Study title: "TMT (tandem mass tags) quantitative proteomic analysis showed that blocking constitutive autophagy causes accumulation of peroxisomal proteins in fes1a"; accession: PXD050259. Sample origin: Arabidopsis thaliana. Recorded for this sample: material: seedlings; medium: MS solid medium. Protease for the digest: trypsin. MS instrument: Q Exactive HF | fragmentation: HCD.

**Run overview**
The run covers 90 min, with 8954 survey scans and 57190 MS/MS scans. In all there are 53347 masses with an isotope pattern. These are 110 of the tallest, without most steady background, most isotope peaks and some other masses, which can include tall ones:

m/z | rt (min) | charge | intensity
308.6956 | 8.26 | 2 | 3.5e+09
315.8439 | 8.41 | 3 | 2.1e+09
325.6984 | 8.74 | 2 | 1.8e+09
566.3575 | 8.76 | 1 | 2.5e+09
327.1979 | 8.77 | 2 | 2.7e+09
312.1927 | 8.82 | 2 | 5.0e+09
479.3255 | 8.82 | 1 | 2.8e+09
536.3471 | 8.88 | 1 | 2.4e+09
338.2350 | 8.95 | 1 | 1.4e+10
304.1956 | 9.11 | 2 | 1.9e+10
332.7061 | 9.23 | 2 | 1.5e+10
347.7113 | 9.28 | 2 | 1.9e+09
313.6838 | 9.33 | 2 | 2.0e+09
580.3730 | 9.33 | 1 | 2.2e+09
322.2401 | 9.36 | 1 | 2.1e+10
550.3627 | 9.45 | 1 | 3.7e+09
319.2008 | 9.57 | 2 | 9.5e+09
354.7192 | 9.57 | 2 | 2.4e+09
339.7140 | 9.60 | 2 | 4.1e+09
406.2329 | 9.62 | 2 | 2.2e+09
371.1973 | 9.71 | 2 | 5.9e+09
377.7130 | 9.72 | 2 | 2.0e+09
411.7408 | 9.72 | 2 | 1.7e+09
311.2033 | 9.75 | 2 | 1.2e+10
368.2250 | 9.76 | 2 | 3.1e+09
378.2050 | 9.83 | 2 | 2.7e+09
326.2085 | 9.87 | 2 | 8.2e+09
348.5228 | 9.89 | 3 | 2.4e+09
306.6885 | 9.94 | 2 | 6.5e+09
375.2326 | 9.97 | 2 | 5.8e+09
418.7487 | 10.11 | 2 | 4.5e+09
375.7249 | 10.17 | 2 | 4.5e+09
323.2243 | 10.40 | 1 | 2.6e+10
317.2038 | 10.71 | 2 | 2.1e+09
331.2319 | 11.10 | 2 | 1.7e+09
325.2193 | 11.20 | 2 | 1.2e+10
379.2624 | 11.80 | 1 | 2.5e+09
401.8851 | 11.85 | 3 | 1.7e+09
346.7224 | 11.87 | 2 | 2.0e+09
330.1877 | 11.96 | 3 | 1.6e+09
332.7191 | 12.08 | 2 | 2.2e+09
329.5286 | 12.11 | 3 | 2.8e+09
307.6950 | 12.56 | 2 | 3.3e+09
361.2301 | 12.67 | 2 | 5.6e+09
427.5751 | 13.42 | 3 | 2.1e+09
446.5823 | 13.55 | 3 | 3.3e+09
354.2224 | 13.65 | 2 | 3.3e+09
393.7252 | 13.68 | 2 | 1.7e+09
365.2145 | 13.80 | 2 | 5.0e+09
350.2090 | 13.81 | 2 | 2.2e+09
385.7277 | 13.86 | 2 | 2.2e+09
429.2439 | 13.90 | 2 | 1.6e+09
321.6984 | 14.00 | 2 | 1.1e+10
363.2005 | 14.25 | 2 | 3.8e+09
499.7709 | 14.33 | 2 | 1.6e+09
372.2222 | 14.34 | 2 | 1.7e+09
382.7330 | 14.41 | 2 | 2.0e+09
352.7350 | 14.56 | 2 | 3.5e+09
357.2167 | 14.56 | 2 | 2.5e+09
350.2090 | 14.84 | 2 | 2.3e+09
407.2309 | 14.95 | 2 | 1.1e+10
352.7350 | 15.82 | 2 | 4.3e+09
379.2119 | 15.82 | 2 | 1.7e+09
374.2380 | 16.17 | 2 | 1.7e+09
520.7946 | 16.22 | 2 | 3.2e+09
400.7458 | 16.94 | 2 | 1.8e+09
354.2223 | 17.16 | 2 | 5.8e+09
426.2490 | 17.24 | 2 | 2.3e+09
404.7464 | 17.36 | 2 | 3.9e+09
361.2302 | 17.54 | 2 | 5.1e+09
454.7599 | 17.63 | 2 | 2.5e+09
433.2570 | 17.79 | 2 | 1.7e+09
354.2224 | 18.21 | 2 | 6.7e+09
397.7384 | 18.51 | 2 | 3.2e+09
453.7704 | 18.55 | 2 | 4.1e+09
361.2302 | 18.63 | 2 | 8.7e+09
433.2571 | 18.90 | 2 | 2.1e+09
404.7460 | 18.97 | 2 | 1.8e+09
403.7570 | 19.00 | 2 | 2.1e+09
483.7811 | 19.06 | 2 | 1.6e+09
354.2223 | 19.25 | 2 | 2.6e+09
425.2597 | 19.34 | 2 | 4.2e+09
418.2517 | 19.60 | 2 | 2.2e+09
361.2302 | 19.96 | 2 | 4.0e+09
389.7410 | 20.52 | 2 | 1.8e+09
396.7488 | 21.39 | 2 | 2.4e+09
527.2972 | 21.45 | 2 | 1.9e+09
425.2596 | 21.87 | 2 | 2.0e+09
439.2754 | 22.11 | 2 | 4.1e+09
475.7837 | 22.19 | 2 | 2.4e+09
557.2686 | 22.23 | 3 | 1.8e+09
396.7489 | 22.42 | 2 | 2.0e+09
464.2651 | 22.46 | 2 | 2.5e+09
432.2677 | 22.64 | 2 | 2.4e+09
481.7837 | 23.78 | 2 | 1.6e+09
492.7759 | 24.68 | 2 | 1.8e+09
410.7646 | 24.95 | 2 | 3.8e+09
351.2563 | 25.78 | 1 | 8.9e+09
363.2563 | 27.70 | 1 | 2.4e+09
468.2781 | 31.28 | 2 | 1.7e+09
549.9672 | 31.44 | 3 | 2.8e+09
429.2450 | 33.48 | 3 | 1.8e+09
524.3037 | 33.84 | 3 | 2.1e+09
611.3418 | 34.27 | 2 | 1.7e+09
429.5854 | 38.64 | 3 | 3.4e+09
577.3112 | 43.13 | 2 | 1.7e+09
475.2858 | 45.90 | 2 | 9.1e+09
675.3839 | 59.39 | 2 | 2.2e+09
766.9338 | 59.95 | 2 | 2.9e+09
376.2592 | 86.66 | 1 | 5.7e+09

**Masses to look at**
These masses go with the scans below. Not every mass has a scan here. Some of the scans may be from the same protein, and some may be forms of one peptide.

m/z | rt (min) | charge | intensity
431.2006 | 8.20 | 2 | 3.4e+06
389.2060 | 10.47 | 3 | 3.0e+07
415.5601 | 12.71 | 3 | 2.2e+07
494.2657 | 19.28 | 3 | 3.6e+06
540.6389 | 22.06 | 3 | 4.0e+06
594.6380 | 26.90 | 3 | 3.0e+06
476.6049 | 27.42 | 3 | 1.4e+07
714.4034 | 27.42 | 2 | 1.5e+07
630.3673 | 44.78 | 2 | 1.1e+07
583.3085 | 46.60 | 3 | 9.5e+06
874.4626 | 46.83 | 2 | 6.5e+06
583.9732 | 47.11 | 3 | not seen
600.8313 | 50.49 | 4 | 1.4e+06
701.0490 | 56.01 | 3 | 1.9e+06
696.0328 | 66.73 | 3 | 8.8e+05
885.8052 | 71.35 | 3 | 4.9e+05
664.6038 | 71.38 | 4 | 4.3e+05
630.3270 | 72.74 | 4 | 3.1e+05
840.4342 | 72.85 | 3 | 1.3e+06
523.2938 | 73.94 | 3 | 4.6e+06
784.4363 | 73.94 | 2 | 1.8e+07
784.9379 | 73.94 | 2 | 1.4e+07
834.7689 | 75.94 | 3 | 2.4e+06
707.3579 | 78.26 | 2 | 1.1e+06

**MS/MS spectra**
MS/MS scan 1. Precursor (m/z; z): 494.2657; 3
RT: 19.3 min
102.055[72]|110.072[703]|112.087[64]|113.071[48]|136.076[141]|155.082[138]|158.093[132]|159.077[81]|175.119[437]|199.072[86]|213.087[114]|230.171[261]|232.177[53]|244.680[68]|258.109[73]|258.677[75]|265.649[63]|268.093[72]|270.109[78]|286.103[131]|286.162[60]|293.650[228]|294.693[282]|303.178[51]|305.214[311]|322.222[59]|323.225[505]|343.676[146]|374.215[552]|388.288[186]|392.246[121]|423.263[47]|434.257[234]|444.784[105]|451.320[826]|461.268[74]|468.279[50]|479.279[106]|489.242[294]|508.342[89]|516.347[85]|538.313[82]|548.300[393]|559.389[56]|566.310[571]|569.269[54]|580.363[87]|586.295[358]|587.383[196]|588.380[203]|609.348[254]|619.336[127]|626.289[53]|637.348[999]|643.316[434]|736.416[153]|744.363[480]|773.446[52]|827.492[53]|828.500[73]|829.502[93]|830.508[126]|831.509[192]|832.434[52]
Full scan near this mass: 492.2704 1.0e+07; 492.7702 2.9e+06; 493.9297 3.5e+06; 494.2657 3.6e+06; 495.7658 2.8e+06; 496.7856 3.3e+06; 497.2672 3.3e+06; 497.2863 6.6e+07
Ions assigned: 112.09: R-NH3 immonium, 155.08: int. GP, 158.09: y1-NH3, 159.08: int. SA, 175.12: y1, 213.09: int. PD, 270.11: int. GPD, 293.65: y5++, 303.18: y2, 305.21: intact tag, 374.22: y3, 392.25: b1, 461.27: b2-H2O, 479.28: b2, 489.24: y4, 538.31: a3, 548.30: b3-H2O, 566.31: b3, 569.27: y5-NH3, 586.30: y5, 609.35: a4, 619.34: b4-H2O, 626.29: y6-NH3, 637.35: b4, 643.32: y6, 736.42: b5, 744.36: y7
Best hit: (+304.21)-SSSAVTGPDAQR isolated at M+1, confident, 99%

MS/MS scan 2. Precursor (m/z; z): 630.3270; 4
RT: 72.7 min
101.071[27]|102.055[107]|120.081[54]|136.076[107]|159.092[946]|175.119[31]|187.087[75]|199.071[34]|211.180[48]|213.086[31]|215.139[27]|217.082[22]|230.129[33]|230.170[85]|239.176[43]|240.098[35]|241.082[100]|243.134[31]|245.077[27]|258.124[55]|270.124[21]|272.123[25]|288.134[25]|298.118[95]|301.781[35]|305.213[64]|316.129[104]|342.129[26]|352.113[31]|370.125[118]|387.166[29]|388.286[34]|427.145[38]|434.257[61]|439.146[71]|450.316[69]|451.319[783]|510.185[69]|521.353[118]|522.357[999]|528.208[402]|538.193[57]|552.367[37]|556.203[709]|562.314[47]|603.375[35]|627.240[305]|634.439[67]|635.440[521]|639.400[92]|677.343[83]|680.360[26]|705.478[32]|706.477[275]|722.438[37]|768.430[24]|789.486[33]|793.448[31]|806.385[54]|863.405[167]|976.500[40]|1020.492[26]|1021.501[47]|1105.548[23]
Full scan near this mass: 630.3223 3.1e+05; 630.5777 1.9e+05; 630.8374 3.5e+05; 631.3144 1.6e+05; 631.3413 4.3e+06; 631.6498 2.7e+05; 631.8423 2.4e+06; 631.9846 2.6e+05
Ions assigned: 101.07: Q immonium, 102.06: E immonium, 305.21: intact tag, 434.26: b1, 451.32: y1, 552.37: y2, 562.31: b2, 639.40: y3, 677.34: b3, 722.44: y4-CH4SO, 768.43: y4-H2O, 806.39: b4, 863.41: b5, 976.50: b6
Best hit: (+304.21)-EQDEGLEQLEGTVM(+15.99)STK(+304.21), confident, 99%

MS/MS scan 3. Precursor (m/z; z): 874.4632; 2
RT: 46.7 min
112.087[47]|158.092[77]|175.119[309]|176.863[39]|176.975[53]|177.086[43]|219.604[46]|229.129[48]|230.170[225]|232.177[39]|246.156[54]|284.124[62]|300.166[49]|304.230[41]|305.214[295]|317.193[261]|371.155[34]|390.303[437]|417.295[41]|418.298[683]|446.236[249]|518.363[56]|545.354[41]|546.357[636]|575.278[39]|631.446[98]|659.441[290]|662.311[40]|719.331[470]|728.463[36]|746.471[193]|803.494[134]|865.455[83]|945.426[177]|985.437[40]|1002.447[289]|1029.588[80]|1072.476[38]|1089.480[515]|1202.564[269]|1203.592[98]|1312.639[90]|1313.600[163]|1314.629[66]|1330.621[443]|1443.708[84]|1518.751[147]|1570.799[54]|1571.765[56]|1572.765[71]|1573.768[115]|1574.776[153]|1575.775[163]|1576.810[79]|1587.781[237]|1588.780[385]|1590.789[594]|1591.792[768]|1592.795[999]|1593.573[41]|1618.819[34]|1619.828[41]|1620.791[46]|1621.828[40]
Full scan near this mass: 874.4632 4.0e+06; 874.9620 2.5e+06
Ions assigned: 112.09: R-NH3 immonium, 158.09: y1-NH3, 175.12: y1, 229.13: y2-NH3, 246.16: y2, 284.12: int. GPE, 300.17: y3-NH3, 305.21: intact tag, 317.19: y3, 371.16: int. SGPE, 390.30: a1, 418.30: b1, 446.24: y4, 518.36: a2, 546.36: b2, 575.28: y5, 631.45: a3, 659.44: b3, 662.31: y6, 719.33: y7, 728.46: b4-H2O, 746.47: b4, 803.49: b5, 865.46: p-H2O++, 945.43: y9, 1002.45: y10, 1029.59: b7, 1089.48: y11, 1202.56: y12, 1313.60: y13-NH3, 1330.62: y13
Best hit: (+304.21)-IQISGPEGSEEAAR, confident, 99%

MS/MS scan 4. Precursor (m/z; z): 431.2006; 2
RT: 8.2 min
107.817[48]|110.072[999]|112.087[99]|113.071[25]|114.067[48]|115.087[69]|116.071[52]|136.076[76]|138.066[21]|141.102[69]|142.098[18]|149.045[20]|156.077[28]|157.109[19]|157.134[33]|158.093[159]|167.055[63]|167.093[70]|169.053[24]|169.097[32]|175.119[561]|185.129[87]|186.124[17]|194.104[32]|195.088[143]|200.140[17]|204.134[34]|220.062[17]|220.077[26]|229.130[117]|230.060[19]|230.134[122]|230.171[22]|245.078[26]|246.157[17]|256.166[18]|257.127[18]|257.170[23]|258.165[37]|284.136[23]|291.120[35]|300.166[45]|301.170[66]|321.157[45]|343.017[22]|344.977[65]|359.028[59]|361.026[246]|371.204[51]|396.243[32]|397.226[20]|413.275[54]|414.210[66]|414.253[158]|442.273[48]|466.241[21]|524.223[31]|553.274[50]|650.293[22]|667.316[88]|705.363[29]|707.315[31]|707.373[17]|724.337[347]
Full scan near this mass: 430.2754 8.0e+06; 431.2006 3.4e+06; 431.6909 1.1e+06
Ions assigned: 110.07: H immonium, 112.09: R-NH3 immonium, 136.08: Y immonium, 157.11: y1-H2O, 158.09: y1-NH3, 167.09: a2, 175.12: y1, 195.09: b2, 291.12: b3-H2O, 321.16: y2-NH3, 466.24: y4, 524.22: b6, 553.27: y5, 650.29: y6-NH3, 667.32: y6, 707.32: y7-NH3, 724.34: y7
Best hit: HGNSGAYR, confident, 99%

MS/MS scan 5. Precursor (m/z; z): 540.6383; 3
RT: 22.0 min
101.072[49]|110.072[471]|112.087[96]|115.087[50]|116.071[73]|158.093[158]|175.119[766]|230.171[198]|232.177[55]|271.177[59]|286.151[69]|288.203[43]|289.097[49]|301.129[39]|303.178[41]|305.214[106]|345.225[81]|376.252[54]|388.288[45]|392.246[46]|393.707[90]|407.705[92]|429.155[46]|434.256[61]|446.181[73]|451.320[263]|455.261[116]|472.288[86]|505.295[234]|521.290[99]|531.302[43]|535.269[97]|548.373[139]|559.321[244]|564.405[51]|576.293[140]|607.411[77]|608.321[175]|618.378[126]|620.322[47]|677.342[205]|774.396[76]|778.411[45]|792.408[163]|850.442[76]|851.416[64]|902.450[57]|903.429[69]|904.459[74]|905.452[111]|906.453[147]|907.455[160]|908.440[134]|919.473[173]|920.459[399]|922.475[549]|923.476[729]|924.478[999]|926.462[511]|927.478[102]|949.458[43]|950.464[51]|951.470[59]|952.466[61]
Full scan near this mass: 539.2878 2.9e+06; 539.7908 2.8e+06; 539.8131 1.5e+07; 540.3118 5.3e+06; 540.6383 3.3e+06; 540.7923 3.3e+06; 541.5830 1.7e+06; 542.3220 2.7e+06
Ions assigned: 101.07: Q immonium, 110.07: H immonium, 305.21: intact tag, 407.71: b5++, 434.26: b1, 451.32: y1, 472.29: y6++, 505.30: b2, 576.29: b9-H2O++, 607.41: y3, 620.32: b3, 677.34: b4
Best hit: (+304.21)-EAN(+0.98)GHAQGVK(+304.21), confident, 99%

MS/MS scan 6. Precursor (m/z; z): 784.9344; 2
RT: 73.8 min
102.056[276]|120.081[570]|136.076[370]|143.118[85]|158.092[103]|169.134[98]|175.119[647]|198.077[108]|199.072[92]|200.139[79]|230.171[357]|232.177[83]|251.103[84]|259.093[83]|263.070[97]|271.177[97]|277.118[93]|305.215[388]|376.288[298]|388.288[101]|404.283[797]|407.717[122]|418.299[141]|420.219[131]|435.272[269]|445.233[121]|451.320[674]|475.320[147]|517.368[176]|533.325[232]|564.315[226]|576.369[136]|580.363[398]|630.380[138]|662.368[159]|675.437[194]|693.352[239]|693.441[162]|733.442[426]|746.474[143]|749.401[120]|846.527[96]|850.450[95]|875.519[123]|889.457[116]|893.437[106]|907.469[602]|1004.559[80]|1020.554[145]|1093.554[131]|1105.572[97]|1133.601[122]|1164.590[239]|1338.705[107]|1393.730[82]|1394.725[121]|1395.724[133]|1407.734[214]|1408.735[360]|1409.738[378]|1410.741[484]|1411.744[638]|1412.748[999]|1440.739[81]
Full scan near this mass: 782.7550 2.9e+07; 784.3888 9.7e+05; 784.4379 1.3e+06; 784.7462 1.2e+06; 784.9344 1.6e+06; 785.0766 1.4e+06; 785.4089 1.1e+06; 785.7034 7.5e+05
Ions assigned: 102.06: E immonium, 120.08: F immonium, 158.09: y1-NH3, 175.12: y1, 271.18: y2-NH3, 305.22: intact tag, 376.29: a1, 404.28: b1, 435.27: y3, 475.32: b2, 564.32: y4, 576.37: b3, 675.44: b4, 693.35: y5, 746.47: b5, 875.52: b6, 893.44: y7, 1004.56: b7, 1093.55: y9, 1133.60: b8, 1164.59: y10
Best hit: (+304.21)-VATVAEEEFIR isolated at M+1, confident, 99%

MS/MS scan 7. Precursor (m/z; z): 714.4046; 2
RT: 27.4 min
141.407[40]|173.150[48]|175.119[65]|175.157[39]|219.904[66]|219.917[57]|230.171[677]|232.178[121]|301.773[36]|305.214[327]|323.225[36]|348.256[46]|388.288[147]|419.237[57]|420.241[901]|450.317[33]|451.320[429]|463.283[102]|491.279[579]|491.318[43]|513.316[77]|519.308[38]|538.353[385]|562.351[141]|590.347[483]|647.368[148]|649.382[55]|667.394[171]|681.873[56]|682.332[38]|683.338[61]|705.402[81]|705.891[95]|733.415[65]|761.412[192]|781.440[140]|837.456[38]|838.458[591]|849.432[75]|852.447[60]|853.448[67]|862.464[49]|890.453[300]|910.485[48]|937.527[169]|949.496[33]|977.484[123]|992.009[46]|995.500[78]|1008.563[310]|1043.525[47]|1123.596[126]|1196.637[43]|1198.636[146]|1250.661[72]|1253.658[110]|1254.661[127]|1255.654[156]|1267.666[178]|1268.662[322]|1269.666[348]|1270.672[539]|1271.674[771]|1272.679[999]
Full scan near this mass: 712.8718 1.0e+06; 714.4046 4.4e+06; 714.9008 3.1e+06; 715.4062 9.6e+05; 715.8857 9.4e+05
Ions assigned: 305.21: intact tag, 420.24: b1, 451.32: y1, 463.28: a2, 491.28: b2, 538.35: y2, 562.35: a3, 590.35: b3, 647.37: b4, 649.38: y3-H2O, 667.39: y3, 705.40: p-H2O++, 705.89: p-NH3++, 733.42: a5, 761.41: b5, 781.44: y4, 838.46: y5, 862.46: a6, 890.45: b6, 937.53: y6, 949.50: a7, 977.48: b7, 1008.56: y7
Best hit: (+304.21)-DAVGNESK(+304.21), confident, 99%

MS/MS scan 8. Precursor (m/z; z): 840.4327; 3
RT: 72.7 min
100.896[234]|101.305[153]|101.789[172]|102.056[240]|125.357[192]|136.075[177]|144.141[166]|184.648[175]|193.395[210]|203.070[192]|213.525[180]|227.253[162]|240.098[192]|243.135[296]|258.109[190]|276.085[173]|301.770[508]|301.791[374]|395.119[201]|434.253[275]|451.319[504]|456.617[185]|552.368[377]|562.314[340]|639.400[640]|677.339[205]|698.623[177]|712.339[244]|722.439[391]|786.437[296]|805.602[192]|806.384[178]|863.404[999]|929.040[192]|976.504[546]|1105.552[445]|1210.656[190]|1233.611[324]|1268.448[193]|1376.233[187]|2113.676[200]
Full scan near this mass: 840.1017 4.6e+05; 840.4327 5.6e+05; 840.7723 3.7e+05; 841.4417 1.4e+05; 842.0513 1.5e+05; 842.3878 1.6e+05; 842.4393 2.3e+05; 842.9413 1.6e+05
Ions assigned: 102.06: E immonium, 240.10: int. EQ-H2O, 243.14: int. LE, 258.11: int. EQ, 434.25: b1, 451.32: y1, 552.37: y2, 562.31: b2, 639.40: y3, 677.34: b3, 722.44: y4-CH4SO, 786.44: y4, 806.38: b4, 863.40: b5, 976.50: b6
Best hit: (+304.21)-EQDEGLEQLEGTVM(+15.99)STK(+304.21) isolated at M+1, confident, 99%

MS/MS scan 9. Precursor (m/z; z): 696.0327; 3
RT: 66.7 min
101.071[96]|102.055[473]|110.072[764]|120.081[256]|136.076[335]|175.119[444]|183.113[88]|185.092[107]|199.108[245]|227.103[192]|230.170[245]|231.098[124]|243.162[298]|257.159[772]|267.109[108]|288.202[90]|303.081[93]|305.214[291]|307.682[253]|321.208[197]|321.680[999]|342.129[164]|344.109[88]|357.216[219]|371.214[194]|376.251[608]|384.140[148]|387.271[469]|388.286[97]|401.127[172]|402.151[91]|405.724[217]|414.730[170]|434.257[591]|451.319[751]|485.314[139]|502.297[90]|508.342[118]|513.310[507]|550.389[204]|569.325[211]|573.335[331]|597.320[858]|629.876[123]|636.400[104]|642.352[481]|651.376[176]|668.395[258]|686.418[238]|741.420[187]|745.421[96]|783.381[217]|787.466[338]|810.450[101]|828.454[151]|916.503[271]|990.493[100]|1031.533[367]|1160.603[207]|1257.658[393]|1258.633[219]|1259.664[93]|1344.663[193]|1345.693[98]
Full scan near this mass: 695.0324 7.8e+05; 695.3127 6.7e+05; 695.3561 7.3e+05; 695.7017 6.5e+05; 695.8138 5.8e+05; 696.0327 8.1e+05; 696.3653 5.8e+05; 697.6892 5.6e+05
Ions assigned: 102.06: E immonium, 110.07: H immonium, 175.12: y1, 185.09: int. SP, 199.11: int. PE-CO, 227.10: int. PE, 231.10: int. ET, 257.16: b2++, 267.11: int. HE, 288.20: y2, 305.21: intact tag, 321.68: b3++, 342.13: int. PED, 371.21: b4++, 376.25: b1, 387.27: y3, 405.72: b5-H2O++, 414.73: b5++, 485.31: a2, 502.30: y4, 513.31: b2, 573.34: y5, 642.35: b3, 686.42: y6, 741.42: b4, 787.47: y7, 828.45: b5, 916.50: y8, 1031.53: y9, 1344.66: y12
Best hit: (+304.21)-AHEVSPEDETIADVLR isolated at M+1, confident, 99%

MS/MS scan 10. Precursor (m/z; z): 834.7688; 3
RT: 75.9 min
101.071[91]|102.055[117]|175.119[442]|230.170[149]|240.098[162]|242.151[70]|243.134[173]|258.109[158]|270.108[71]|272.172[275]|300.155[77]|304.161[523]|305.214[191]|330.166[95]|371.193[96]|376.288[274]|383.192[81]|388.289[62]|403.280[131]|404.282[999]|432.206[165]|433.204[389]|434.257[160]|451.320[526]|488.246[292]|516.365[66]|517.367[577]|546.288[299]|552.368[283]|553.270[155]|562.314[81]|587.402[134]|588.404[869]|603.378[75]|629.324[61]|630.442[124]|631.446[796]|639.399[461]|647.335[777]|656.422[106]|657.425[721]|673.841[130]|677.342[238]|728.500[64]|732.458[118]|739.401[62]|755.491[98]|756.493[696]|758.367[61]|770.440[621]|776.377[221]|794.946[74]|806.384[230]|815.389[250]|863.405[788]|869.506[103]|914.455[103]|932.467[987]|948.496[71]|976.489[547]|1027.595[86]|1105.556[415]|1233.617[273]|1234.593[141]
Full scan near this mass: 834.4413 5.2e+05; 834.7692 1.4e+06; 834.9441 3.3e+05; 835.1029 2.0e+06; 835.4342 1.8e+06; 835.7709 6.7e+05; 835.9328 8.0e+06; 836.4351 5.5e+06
Relative to scan 2, this peptide measures about 15.99 Da lighter. The peaks in common include that scan's b2, b3, b4, b5, b6, y1, y2 and y3.
Ions assigned: 101.07: Q immonium, 102.06: E immonium, 300.16: int. EGL, 305.21: intact tag, 371.19: int. LEQ, 434.26: b1, 451.32: y1, 552.37: y2, 562.31: b2, 639.40: y3, 677.34: b3, 770.44: y4, 806.38: b4, 863.41: b5, 869.51: y5, 948.50: a6, 976.49: b6
Best hit: (+304.21)-EQDEGLEQLEGTVMSTK(+304.21), confident, 99%

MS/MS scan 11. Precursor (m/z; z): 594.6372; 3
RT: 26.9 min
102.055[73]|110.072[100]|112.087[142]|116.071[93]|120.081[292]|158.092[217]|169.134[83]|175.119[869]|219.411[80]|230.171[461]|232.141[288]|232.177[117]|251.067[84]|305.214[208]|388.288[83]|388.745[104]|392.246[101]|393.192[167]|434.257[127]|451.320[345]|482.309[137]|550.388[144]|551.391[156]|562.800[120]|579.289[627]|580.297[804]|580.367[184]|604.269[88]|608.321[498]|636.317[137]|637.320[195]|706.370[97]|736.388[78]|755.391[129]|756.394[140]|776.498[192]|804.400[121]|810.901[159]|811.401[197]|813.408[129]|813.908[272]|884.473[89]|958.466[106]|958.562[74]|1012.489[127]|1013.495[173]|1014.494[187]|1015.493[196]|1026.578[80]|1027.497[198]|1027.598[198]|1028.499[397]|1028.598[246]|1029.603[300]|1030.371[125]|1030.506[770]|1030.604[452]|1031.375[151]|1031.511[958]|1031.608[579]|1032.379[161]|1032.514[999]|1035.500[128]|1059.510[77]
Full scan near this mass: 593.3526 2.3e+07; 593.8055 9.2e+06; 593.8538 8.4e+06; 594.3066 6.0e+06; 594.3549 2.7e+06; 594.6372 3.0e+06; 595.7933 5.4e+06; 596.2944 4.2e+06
Ions assigned: 102.06: E immonium, 112.09: R-NH3 immonium, 158.09: y1-NH3, 175.12: y1, 232.14: y2, 305.21: intact tag, 604.27: y5, 804.40: y7
Best hit: (+304.21)-IC(+57.02)RNESINEEGR isolated at M+1, possible, 45% or something else, possible, 55%

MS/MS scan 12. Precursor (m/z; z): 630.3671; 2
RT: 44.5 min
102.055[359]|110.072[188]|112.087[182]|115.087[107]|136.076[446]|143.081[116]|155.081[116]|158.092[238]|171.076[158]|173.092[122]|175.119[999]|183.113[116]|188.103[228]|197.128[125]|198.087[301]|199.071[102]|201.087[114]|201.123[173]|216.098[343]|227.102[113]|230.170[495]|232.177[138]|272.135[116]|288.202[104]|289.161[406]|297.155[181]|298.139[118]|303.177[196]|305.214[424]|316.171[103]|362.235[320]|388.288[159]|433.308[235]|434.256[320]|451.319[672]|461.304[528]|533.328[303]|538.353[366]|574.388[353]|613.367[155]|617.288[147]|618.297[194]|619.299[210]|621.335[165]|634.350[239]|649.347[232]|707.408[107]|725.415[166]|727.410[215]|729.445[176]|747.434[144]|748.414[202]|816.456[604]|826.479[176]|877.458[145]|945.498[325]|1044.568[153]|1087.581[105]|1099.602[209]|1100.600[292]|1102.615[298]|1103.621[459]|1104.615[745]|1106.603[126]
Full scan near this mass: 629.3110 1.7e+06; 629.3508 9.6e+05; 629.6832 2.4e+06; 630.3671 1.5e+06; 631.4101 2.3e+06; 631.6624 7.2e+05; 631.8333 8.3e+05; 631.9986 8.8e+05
Ions assigned: 102.06: E immonium, 112.09: R-NH3 immonium, 158.09: y1-NH3, 175.12: y1, 272.14: y2-NH3, 289.16: y2, 305.21: intact tag, 434.26: b1, 533.33: b2, 727.41: y6, 729.45: b4, 826.48: y7
Best hit: (+304.21)-EVPVIENR, confident, 98%

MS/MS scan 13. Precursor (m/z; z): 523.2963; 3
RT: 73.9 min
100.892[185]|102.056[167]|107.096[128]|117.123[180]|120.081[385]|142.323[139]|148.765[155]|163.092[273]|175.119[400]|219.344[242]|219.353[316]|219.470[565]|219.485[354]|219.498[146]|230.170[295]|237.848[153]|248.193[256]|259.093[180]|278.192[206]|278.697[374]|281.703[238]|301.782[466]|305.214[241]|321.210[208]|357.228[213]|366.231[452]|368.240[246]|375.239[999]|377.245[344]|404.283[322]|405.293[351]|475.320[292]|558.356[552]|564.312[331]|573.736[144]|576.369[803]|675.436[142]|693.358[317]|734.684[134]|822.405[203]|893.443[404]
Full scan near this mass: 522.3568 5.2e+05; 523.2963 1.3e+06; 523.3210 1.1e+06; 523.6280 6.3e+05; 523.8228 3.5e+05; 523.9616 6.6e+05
Ions assigned: 102.06: E immonium, 120.08: F immonium, 175.12: y1, 305.21: intact tag, 404.28: b1, 475.32: b2, 558.36: b3-H2O, 564.31: y4, 576.37: b3, 675.44: b4, 693.36: y5, 822.41: y6, 893.44: y7
Best hit: (+304.21)-VATVAEEEFIR, probable, 90%

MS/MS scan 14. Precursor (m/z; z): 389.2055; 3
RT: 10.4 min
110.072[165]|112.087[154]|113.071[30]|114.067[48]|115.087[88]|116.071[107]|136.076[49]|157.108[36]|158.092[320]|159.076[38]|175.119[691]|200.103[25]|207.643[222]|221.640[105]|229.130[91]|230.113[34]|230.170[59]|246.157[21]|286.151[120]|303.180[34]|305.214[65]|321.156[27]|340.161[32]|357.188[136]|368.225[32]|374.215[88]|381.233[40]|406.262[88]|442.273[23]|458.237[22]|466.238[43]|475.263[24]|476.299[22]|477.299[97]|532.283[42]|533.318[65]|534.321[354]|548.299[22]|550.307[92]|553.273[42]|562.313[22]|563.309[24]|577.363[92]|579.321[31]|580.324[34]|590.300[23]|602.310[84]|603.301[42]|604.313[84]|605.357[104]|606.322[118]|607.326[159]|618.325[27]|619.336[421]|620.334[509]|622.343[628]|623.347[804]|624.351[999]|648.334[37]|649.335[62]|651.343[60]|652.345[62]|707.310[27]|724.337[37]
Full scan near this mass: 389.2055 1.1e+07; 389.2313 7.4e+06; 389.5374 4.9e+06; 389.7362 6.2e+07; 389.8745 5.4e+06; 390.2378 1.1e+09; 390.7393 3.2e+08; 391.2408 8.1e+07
Relative to scan 4, this peptide measures about 304.21 Da heavier. The peaks in common include that scan's y1, y4, y5 and y7.
Ions assigned: 110.07: H immonium, 112.09: R-NH3 immonium, 136.08: Y immonium, 157.11: y1-H2O, 158.09: y1-NH3, 175.12: y1, 221.64: b1++, 305.21: intact tag, 321.16: y2-NH3, 442.27: b1, 466.24: y4, 553.27: y5, 707.31: y7-NH3, 724.34: y7
Best hit: (+304.21)-HGNSGAYR, probable, 95%

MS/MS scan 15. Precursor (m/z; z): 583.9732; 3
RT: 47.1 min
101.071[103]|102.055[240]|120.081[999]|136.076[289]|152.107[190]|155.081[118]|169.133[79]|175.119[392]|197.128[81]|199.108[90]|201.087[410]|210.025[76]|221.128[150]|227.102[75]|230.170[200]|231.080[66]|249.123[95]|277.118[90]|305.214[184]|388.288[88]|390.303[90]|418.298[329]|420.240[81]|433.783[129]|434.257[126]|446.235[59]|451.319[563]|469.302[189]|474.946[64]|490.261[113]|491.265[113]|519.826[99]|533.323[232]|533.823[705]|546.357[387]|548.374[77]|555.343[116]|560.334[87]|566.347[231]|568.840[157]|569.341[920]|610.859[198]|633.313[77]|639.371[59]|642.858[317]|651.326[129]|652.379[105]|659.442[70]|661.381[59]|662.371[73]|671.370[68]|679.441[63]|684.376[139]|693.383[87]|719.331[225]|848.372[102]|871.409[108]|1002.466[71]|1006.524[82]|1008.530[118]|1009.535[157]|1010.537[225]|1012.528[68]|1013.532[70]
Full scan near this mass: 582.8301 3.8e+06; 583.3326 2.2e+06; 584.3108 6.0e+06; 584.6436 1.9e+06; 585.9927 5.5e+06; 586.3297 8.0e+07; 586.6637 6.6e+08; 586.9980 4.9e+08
Ions assigned: 101.07: Q immonium, 102.06: E immonium, 175.12: y1, 305.21: intact tag, 390.30: a1, 418.30: b1, 446.24: y4, 546.36: b2, 659.44: b3, 719.33: y7, 848.37: y8
Best hit: (+304.21)-IQISGPEGSEEAAR isolated at M+2, likely, 80% or something else, unlikely, 20%

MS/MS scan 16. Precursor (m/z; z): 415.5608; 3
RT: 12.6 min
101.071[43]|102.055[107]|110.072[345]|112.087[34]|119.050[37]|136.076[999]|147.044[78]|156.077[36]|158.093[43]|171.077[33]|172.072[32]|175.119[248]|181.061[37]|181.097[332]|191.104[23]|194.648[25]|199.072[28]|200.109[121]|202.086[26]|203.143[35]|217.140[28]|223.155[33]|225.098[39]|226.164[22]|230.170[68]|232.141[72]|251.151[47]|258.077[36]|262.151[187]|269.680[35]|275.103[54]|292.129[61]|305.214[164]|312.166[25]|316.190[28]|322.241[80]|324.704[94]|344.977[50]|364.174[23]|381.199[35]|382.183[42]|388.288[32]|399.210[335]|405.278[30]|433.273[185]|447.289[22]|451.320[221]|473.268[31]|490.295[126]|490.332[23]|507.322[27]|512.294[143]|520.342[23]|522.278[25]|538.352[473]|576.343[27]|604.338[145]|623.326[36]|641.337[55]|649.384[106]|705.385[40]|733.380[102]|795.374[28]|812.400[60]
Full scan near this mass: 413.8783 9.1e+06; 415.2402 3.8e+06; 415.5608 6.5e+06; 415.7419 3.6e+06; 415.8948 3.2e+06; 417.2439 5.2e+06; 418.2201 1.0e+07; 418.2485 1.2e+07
Ions assigned: 101.07: Q immonium, 102.06: E immonium, 110.07: H immonium, 112.09: R-NH3 immonium, 158.09: y1-NH3, 175.12: y1, 191.10: y3-H2O++, 200.11: y3++, 262.15: y2, 305.21: intact tag, 312.17: y5-H2O++, 381.20: y3-H2O, 382.18: y3-NH3, 399.21: y3, 405.28: a1, 433.27: b1, 473.27: b2-NH3, 490.30: b2, 512.29: y4, 576.34: a3, 604.34: b3, 623.33: y5-H2O, 641.34: y5, 705.39: a4, 733.38: b4, 795.37: y7-NH3, 812.40: y7
Best hit: (+304.21)-QGNELHSR, confident, 99%

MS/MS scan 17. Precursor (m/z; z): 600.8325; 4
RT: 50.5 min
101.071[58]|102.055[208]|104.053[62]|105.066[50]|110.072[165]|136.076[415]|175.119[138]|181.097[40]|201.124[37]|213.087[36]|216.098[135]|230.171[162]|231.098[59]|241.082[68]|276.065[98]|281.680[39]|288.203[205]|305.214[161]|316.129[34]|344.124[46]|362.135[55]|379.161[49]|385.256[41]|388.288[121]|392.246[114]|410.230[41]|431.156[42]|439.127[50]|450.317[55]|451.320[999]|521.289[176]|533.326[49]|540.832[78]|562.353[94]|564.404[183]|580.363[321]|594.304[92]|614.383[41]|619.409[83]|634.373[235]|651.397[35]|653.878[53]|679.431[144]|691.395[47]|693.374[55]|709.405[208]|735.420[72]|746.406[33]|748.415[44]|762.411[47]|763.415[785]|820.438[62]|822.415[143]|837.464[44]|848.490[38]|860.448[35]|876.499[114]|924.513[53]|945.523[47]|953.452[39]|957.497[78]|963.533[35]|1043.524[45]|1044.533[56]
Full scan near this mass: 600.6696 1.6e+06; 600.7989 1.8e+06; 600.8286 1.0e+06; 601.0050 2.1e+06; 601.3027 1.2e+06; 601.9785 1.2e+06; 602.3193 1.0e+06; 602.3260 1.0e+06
Ions assigned: 102.06: E immonium, 110.07: H immonium, 175.12: y1, 288.20: y2, 305.21: intact tag, 392.25: a1, 533.33: b2, 540.83: b4++, 653.88: b6++, 746.41: y6, 860.45: y7, 957.50: y8
Best hit: (+304.21)-DIK(+304.21)DPEHPNTLEDLR, confident, 99%
Probably co-isolated: (+304.21)-SELEISQEEK(+304.21) (3+), giving 451.32: y1, 521.29: b2, 580.36: y2, 634.37: b3, 709.41: y3, 763.42: b4, 837.46: y4, 876.50: b5, 963.53: b6

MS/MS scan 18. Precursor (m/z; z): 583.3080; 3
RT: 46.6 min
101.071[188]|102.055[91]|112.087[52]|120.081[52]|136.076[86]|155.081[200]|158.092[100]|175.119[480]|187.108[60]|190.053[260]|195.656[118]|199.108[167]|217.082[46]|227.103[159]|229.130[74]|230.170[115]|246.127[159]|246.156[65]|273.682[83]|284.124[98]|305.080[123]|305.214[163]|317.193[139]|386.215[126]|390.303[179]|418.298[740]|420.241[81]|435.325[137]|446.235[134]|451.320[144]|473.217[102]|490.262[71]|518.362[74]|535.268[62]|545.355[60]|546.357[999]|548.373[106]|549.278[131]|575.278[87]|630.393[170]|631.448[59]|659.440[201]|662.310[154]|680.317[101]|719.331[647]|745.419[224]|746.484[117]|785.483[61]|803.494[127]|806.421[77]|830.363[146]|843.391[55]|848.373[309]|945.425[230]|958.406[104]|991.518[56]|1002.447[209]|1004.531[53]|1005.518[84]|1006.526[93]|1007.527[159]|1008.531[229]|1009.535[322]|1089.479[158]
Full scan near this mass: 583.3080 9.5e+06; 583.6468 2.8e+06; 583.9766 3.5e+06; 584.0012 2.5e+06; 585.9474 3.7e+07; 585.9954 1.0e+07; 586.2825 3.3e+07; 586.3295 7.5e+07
Same neutral mass as scan 3, in a different charge state and at about the same time. Recurring here: that scan's y3, y4, y5, y6, y7, y9, y10 and y11.
Ions assigned: 101.07: Q immonium, 102.06: E immonium, 112.09: R-NH3 immonium, 155.08: int. GP, 158.09: y1-NH3, 175.12: y1, 199.11: int. PE-CO, 217.08: int. SE, 227.10: int. PE, 229.13: y2-NH3, 246.16: y2, 284.12: int. GPE, 305.21: intact tag, 317.19: y3, 390.30: a1, 418.30: b1, 446.24: y4, 473.22: y9++, 518.36: a2, 546.36: b2, 575.28: y5, 631.45: a3, 659.44: b3, 662.31: y6, 719.33: y7, 785.48: b5-H2O, 803.49: b5, 830.36: y8-H2O, 848.37: y8, 945.43: y9, 1002.45: y10, 1089.48: y11
Best hit: (+304.21)-IQISGPEGSEEAAR, confident, 99%

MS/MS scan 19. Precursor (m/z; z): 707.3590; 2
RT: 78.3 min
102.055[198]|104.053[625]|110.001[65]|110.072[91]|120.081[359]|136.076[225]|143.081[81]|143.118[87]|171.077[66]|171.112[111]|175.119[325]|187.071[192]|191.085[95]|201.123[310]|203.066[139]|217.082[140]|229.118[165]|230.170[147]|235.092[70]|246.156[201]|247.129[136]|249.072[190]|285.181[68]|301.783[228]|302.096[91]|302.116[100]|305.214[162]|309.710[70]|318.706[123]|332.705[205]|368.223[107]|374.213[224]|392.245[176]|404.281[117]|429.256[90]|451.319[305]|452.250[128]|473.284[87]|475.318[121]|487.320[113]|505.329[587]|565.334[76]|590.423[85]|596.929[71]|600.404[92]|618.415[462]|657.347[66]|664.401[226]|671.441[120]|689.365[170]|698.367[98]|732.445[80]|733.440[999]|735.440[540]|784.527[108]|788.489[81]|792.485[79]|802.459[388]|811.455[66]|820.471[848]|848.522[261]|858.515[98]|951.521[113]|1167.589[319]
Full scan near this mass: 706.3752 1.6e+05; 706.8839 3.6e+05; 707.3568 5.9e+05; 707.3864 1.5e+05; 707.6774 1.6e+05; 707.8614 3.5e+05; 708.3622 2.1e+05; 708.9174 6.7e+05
Ions assigned: 104.05: M immonium, 203.07: int. DS, 217.08: int. TD, 229.12: y2-H2O, 247.13: y2, 305.21: intact tag, 392.25: b1, 487.32: b2-H2O, 505.33: b2, 590.42: a3, 600.40: b3-H2O, 618.42: b3, 733.44: b4, 802.46: b5-H2O, 820.47: b5, 951.52: b6, 1167.59: b8
Best hit: (+304.21)-SLLDSMTDID, confident, 99%

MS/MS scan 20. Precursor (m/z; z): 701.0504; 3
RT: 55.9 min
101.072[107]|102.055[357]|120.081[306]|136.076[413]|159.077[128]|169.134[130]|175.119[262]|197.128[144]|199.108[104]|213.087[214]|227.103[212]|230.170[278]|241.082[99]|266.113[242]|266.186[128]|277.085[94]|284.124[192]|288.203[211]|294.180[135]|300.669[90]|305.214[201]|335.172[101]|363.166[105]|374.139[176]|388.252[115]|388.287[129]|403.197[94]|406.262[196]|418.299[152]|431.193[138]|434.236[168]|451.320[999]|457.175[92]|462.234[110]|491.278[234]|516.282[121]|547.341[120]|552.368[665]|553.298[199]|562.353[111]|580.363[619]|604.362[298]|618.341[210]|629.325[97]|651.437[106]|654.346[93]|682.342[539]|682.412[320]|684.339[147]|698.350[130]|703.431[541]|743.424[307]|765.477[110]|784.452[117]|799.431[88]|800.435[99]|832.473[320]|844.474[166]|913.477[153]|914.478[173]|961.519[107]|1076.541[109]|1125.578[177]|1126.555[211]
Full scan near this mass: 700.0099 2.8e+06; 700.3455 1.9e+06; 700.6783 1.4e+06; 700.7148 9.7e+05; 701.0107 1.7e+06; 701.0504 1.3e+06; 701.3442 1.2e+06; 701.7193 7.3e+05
Ions assigned: 102.06: E immonium, 305.21: intact tag, 418.30: b1, 451.32: y1, 547.34: b2, 552.37: y2, 604.36: b3, 651.44: y3, 703.43: b4, 765.48: y4, 832.47: b5, 961.52: b6, 1076.54: b7
Best hit: (+304.21)-LEGVEEDTSANVTK(+304.21) isolated at M+1, confident, 99%

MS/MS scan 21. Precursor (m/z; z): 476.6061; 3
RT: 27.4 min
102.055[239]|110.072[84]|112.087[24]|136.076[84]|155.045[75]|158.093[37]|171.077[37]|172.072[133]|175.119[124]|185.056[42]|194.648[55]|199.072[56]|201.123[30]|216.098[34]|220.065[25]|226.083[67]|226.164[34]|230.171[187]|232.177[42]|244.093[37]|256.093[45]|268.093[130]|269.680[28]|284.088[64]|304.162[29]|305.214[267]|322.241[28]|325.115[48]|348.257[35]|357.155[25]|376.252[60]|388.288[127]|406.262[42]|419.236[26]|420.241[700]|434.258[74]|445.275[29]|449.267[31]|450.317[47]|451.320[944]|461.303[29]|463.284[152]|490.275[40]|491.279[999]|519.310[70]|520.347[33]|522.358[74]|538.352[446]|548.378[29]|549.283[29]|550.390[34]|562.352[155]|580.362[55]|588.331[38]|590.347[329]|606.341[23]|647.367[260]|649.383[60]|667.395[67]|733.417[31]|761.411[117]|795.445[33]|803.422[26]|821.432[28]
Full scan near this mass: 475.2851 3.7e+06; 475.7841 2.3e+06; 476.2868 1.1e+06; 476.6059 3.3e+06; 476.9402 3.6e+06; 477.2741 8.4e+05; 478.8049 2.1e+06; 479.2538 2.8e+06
The same neutral mass as scan 7, at another charge and at about the same time. Recurring here: that scan's b1, b2, b3, b4, b5, y1, y2 and y3.
Ions assigned: 102.06: E immonium, 172.07: int. GN, 216.10: int. NE-CO, 226.08: int. NE-H2O, 226.16: y1++, 244.09: int. NE, 269.68: y2++, 305.21: intact tag, 420.24: b1, 451.32: y1, 463.28: a2, 491.28: b2, 538.35: y2, 562.35: a3, 590.35: b3, 647.37: b4, 649.38: y3-H2O, 667.40: y3, 733.42: a5, 761.41: b5, 821.43: y5-NH3
Best hit: (+304.21)-DAVGNESK(+304.21), confident, 99%

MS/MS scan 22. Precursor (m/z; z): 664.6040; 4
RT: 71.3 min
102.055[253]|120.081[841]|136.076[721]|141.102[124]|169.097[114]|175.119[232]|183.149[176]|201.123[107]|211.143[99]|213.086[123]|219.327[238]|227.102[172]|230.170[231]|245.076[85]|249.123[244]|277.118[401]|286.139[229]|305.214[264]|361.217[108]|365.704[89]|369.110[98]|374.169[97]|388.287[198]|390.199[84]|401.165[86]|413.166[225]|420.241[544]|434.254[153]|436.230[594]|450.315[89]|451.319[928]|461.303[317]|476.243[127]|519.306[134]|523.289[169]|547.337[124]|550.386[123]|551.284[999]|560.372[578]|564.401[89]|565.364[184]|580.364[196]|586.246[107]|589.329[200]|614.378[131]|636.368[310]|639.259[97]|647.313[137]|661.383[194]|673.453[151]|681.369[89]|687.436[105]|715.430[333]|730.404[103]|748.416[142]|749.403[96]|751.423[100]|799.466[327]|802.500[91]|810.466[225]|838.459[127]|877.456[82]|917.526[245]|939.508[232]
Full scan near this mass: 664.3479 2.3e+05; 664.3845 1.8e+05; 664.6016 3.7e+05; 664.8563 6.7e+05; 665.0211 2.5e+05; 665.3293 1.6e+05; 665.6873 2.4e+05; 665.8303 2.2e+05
Ions assigned: 102.06: E immonium, 305.21: intact tag, 451.32: y1, 461.30: b2, 560.37: b3, 565.36: y2, 673.45: b4, 751.42: y4, 802.50: b5, 838.46: y5, 917.53: b6, 939.51: y6
Best hit: (+304.21)-GVVIEDITEENNVTSGENK(+304.21), confident, 99%

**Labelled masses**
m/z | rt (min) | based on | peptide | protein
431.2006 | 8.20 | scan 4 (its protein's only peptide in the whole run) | HGNSGAYR | peptidylprolyl isomerase (A0A7G2E4T5) (rests on one peptide)
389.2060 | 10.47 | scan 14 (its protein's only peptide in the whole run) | (+304.21)-HGNSGAYR | peptidylprolyl isomerase (A0A7G2E4T5) (rests on one peptide)
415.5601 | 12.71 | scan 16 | (+304.21)-QGNELHSR | OEP61
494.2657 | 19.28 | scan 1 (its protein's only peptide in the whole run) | (+304.21)-SSSAVTGPDAQR isolated at M+1 | SYP51 (rests on one peptide)
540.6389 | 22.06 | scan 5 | (+304.21)-EAN(+0.98)GHAQGVK(+304.21) | OEP61
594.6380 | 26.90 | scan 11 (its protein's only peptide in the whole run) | (+304.21)-IC(+57.02)RNESINEEGR isolated at M+1 (only a guess) | TL17, if the peptide is right (rests on one peptide)
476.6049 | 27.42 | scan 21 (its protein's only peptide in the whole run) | (+304.21)-DAVGNESK(+304.21) | CLPP2 (rests on one peptide)
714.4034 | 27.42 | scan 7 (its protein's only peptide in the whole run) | (+304.21)-DAVGNESK(+304.21) | CLPP2 (rests on one peptide)
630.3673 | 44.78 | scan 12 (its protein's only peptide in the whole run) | (+304.21)-EVPVIENR | At3g51890 (rests on one peptide)
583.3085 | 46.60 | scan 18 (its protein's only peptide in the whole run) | (+304.21)-IQISGPEGSEEAAR | hypothetical protein (A0A7G2F0P1) (rests on one peptide)
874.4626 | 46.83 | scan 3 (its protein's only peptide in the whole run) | (+304.21)-IQISGPEGSEEAAR | hypothetical protein (A0A7G2F0P1) (rests on one peptide)
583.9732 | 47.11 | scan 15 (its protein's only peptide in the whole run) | (+304.21)-IQISGPEGSEEAAR isolated at M+2 (uncertain) | hypothetical protein (A0A7G2F0P1), if the peptide is right (rests on one peptide)
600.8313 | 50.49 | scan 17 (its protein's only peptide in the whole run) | (+304.21)-DIK(+304.21)DPEHPNTLEDLR | AE7 (rests on one peptide)
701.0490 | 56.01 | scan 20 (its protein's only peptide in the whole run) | (+304.21)-LEGVEEDTSANVTK(+304.21) isolated at M+1 | hypothetical protein (A0A7G2F0P1) (rests on one peptide)
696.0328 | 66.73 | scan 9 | (+304.21)-AHEVSPEDETIADVLR isolated at M+1 | OEP61
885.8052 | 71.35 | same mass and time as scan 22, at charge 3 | (+304.21)-GVVIEDITEENNVTSGENK(+304.21) | OEP61
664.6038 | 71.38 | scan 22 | (+304.21)-GVVIEDITEENNVTSGENK(+304.21) | OEP61
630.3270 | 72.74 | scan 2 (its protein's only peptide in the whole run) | (+304.21)-EQDEGLEQLEGTVM(+15.99)STK(+304.21) | SYP51 (rests on one peptide)
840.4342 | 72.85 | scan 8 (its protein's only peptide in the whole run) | (+304.21)-EQDEGLEQLEGTVM(+15.99)STK(+304.21) isolated at M+1 | SYP51 (rests on one peptide)
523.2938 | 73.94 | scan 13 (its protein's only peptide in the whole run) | (+304.21)-VATVAEEEFIR | Alanine-tRNA ligase (Q94AZ5) (rests on one peptide)
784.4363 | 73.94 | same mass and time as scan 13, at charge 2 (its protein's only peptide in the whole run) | (+304.21)-VATVAEEEFIR | Alanine-tRNA ligase (Q94AZ5) (rests on one peptide)
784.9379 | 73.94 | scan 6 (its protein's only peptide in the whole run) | (+304.21)-VATVAEEEFIR isolated at M+1 | Alanine-tRNA ligase (Q94AZ5) (rests on one peptide)
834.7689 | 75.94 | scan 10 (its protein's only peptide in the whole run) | (+304.21)-EQDEGLEQLEGTVMSTK(+304.21) | SYP51 (rests on one peptide)
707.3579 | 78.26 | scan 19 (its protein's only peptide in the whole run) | (+304.21)-SLLDSMTDID | RPN9B (rests on one peptide)

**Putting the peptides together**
- Scans 1, 2, 8 and 10: 2 peptides of Syntaxin-51 (SYP51, Q9SA23). These scans cover residues 30-41 and 141-157 of its 232 residues.
- Scans 3, 18 and 20: 2 peptides of hypothetical protein (AT9943_LOCUS14584, A0A7G2F0P1). These scans cover residues 538-551 and 1565-1578 of its 1947 residues. Scan 15 may belong here too.
- Scans 5, 9, 16 and 22: 4 peptides of Outer envelope protein 61 (OEP61, B7ZWR6). These scans cover residues 109-116, 206-221, 238-256 and 261-270 of its 554 residues.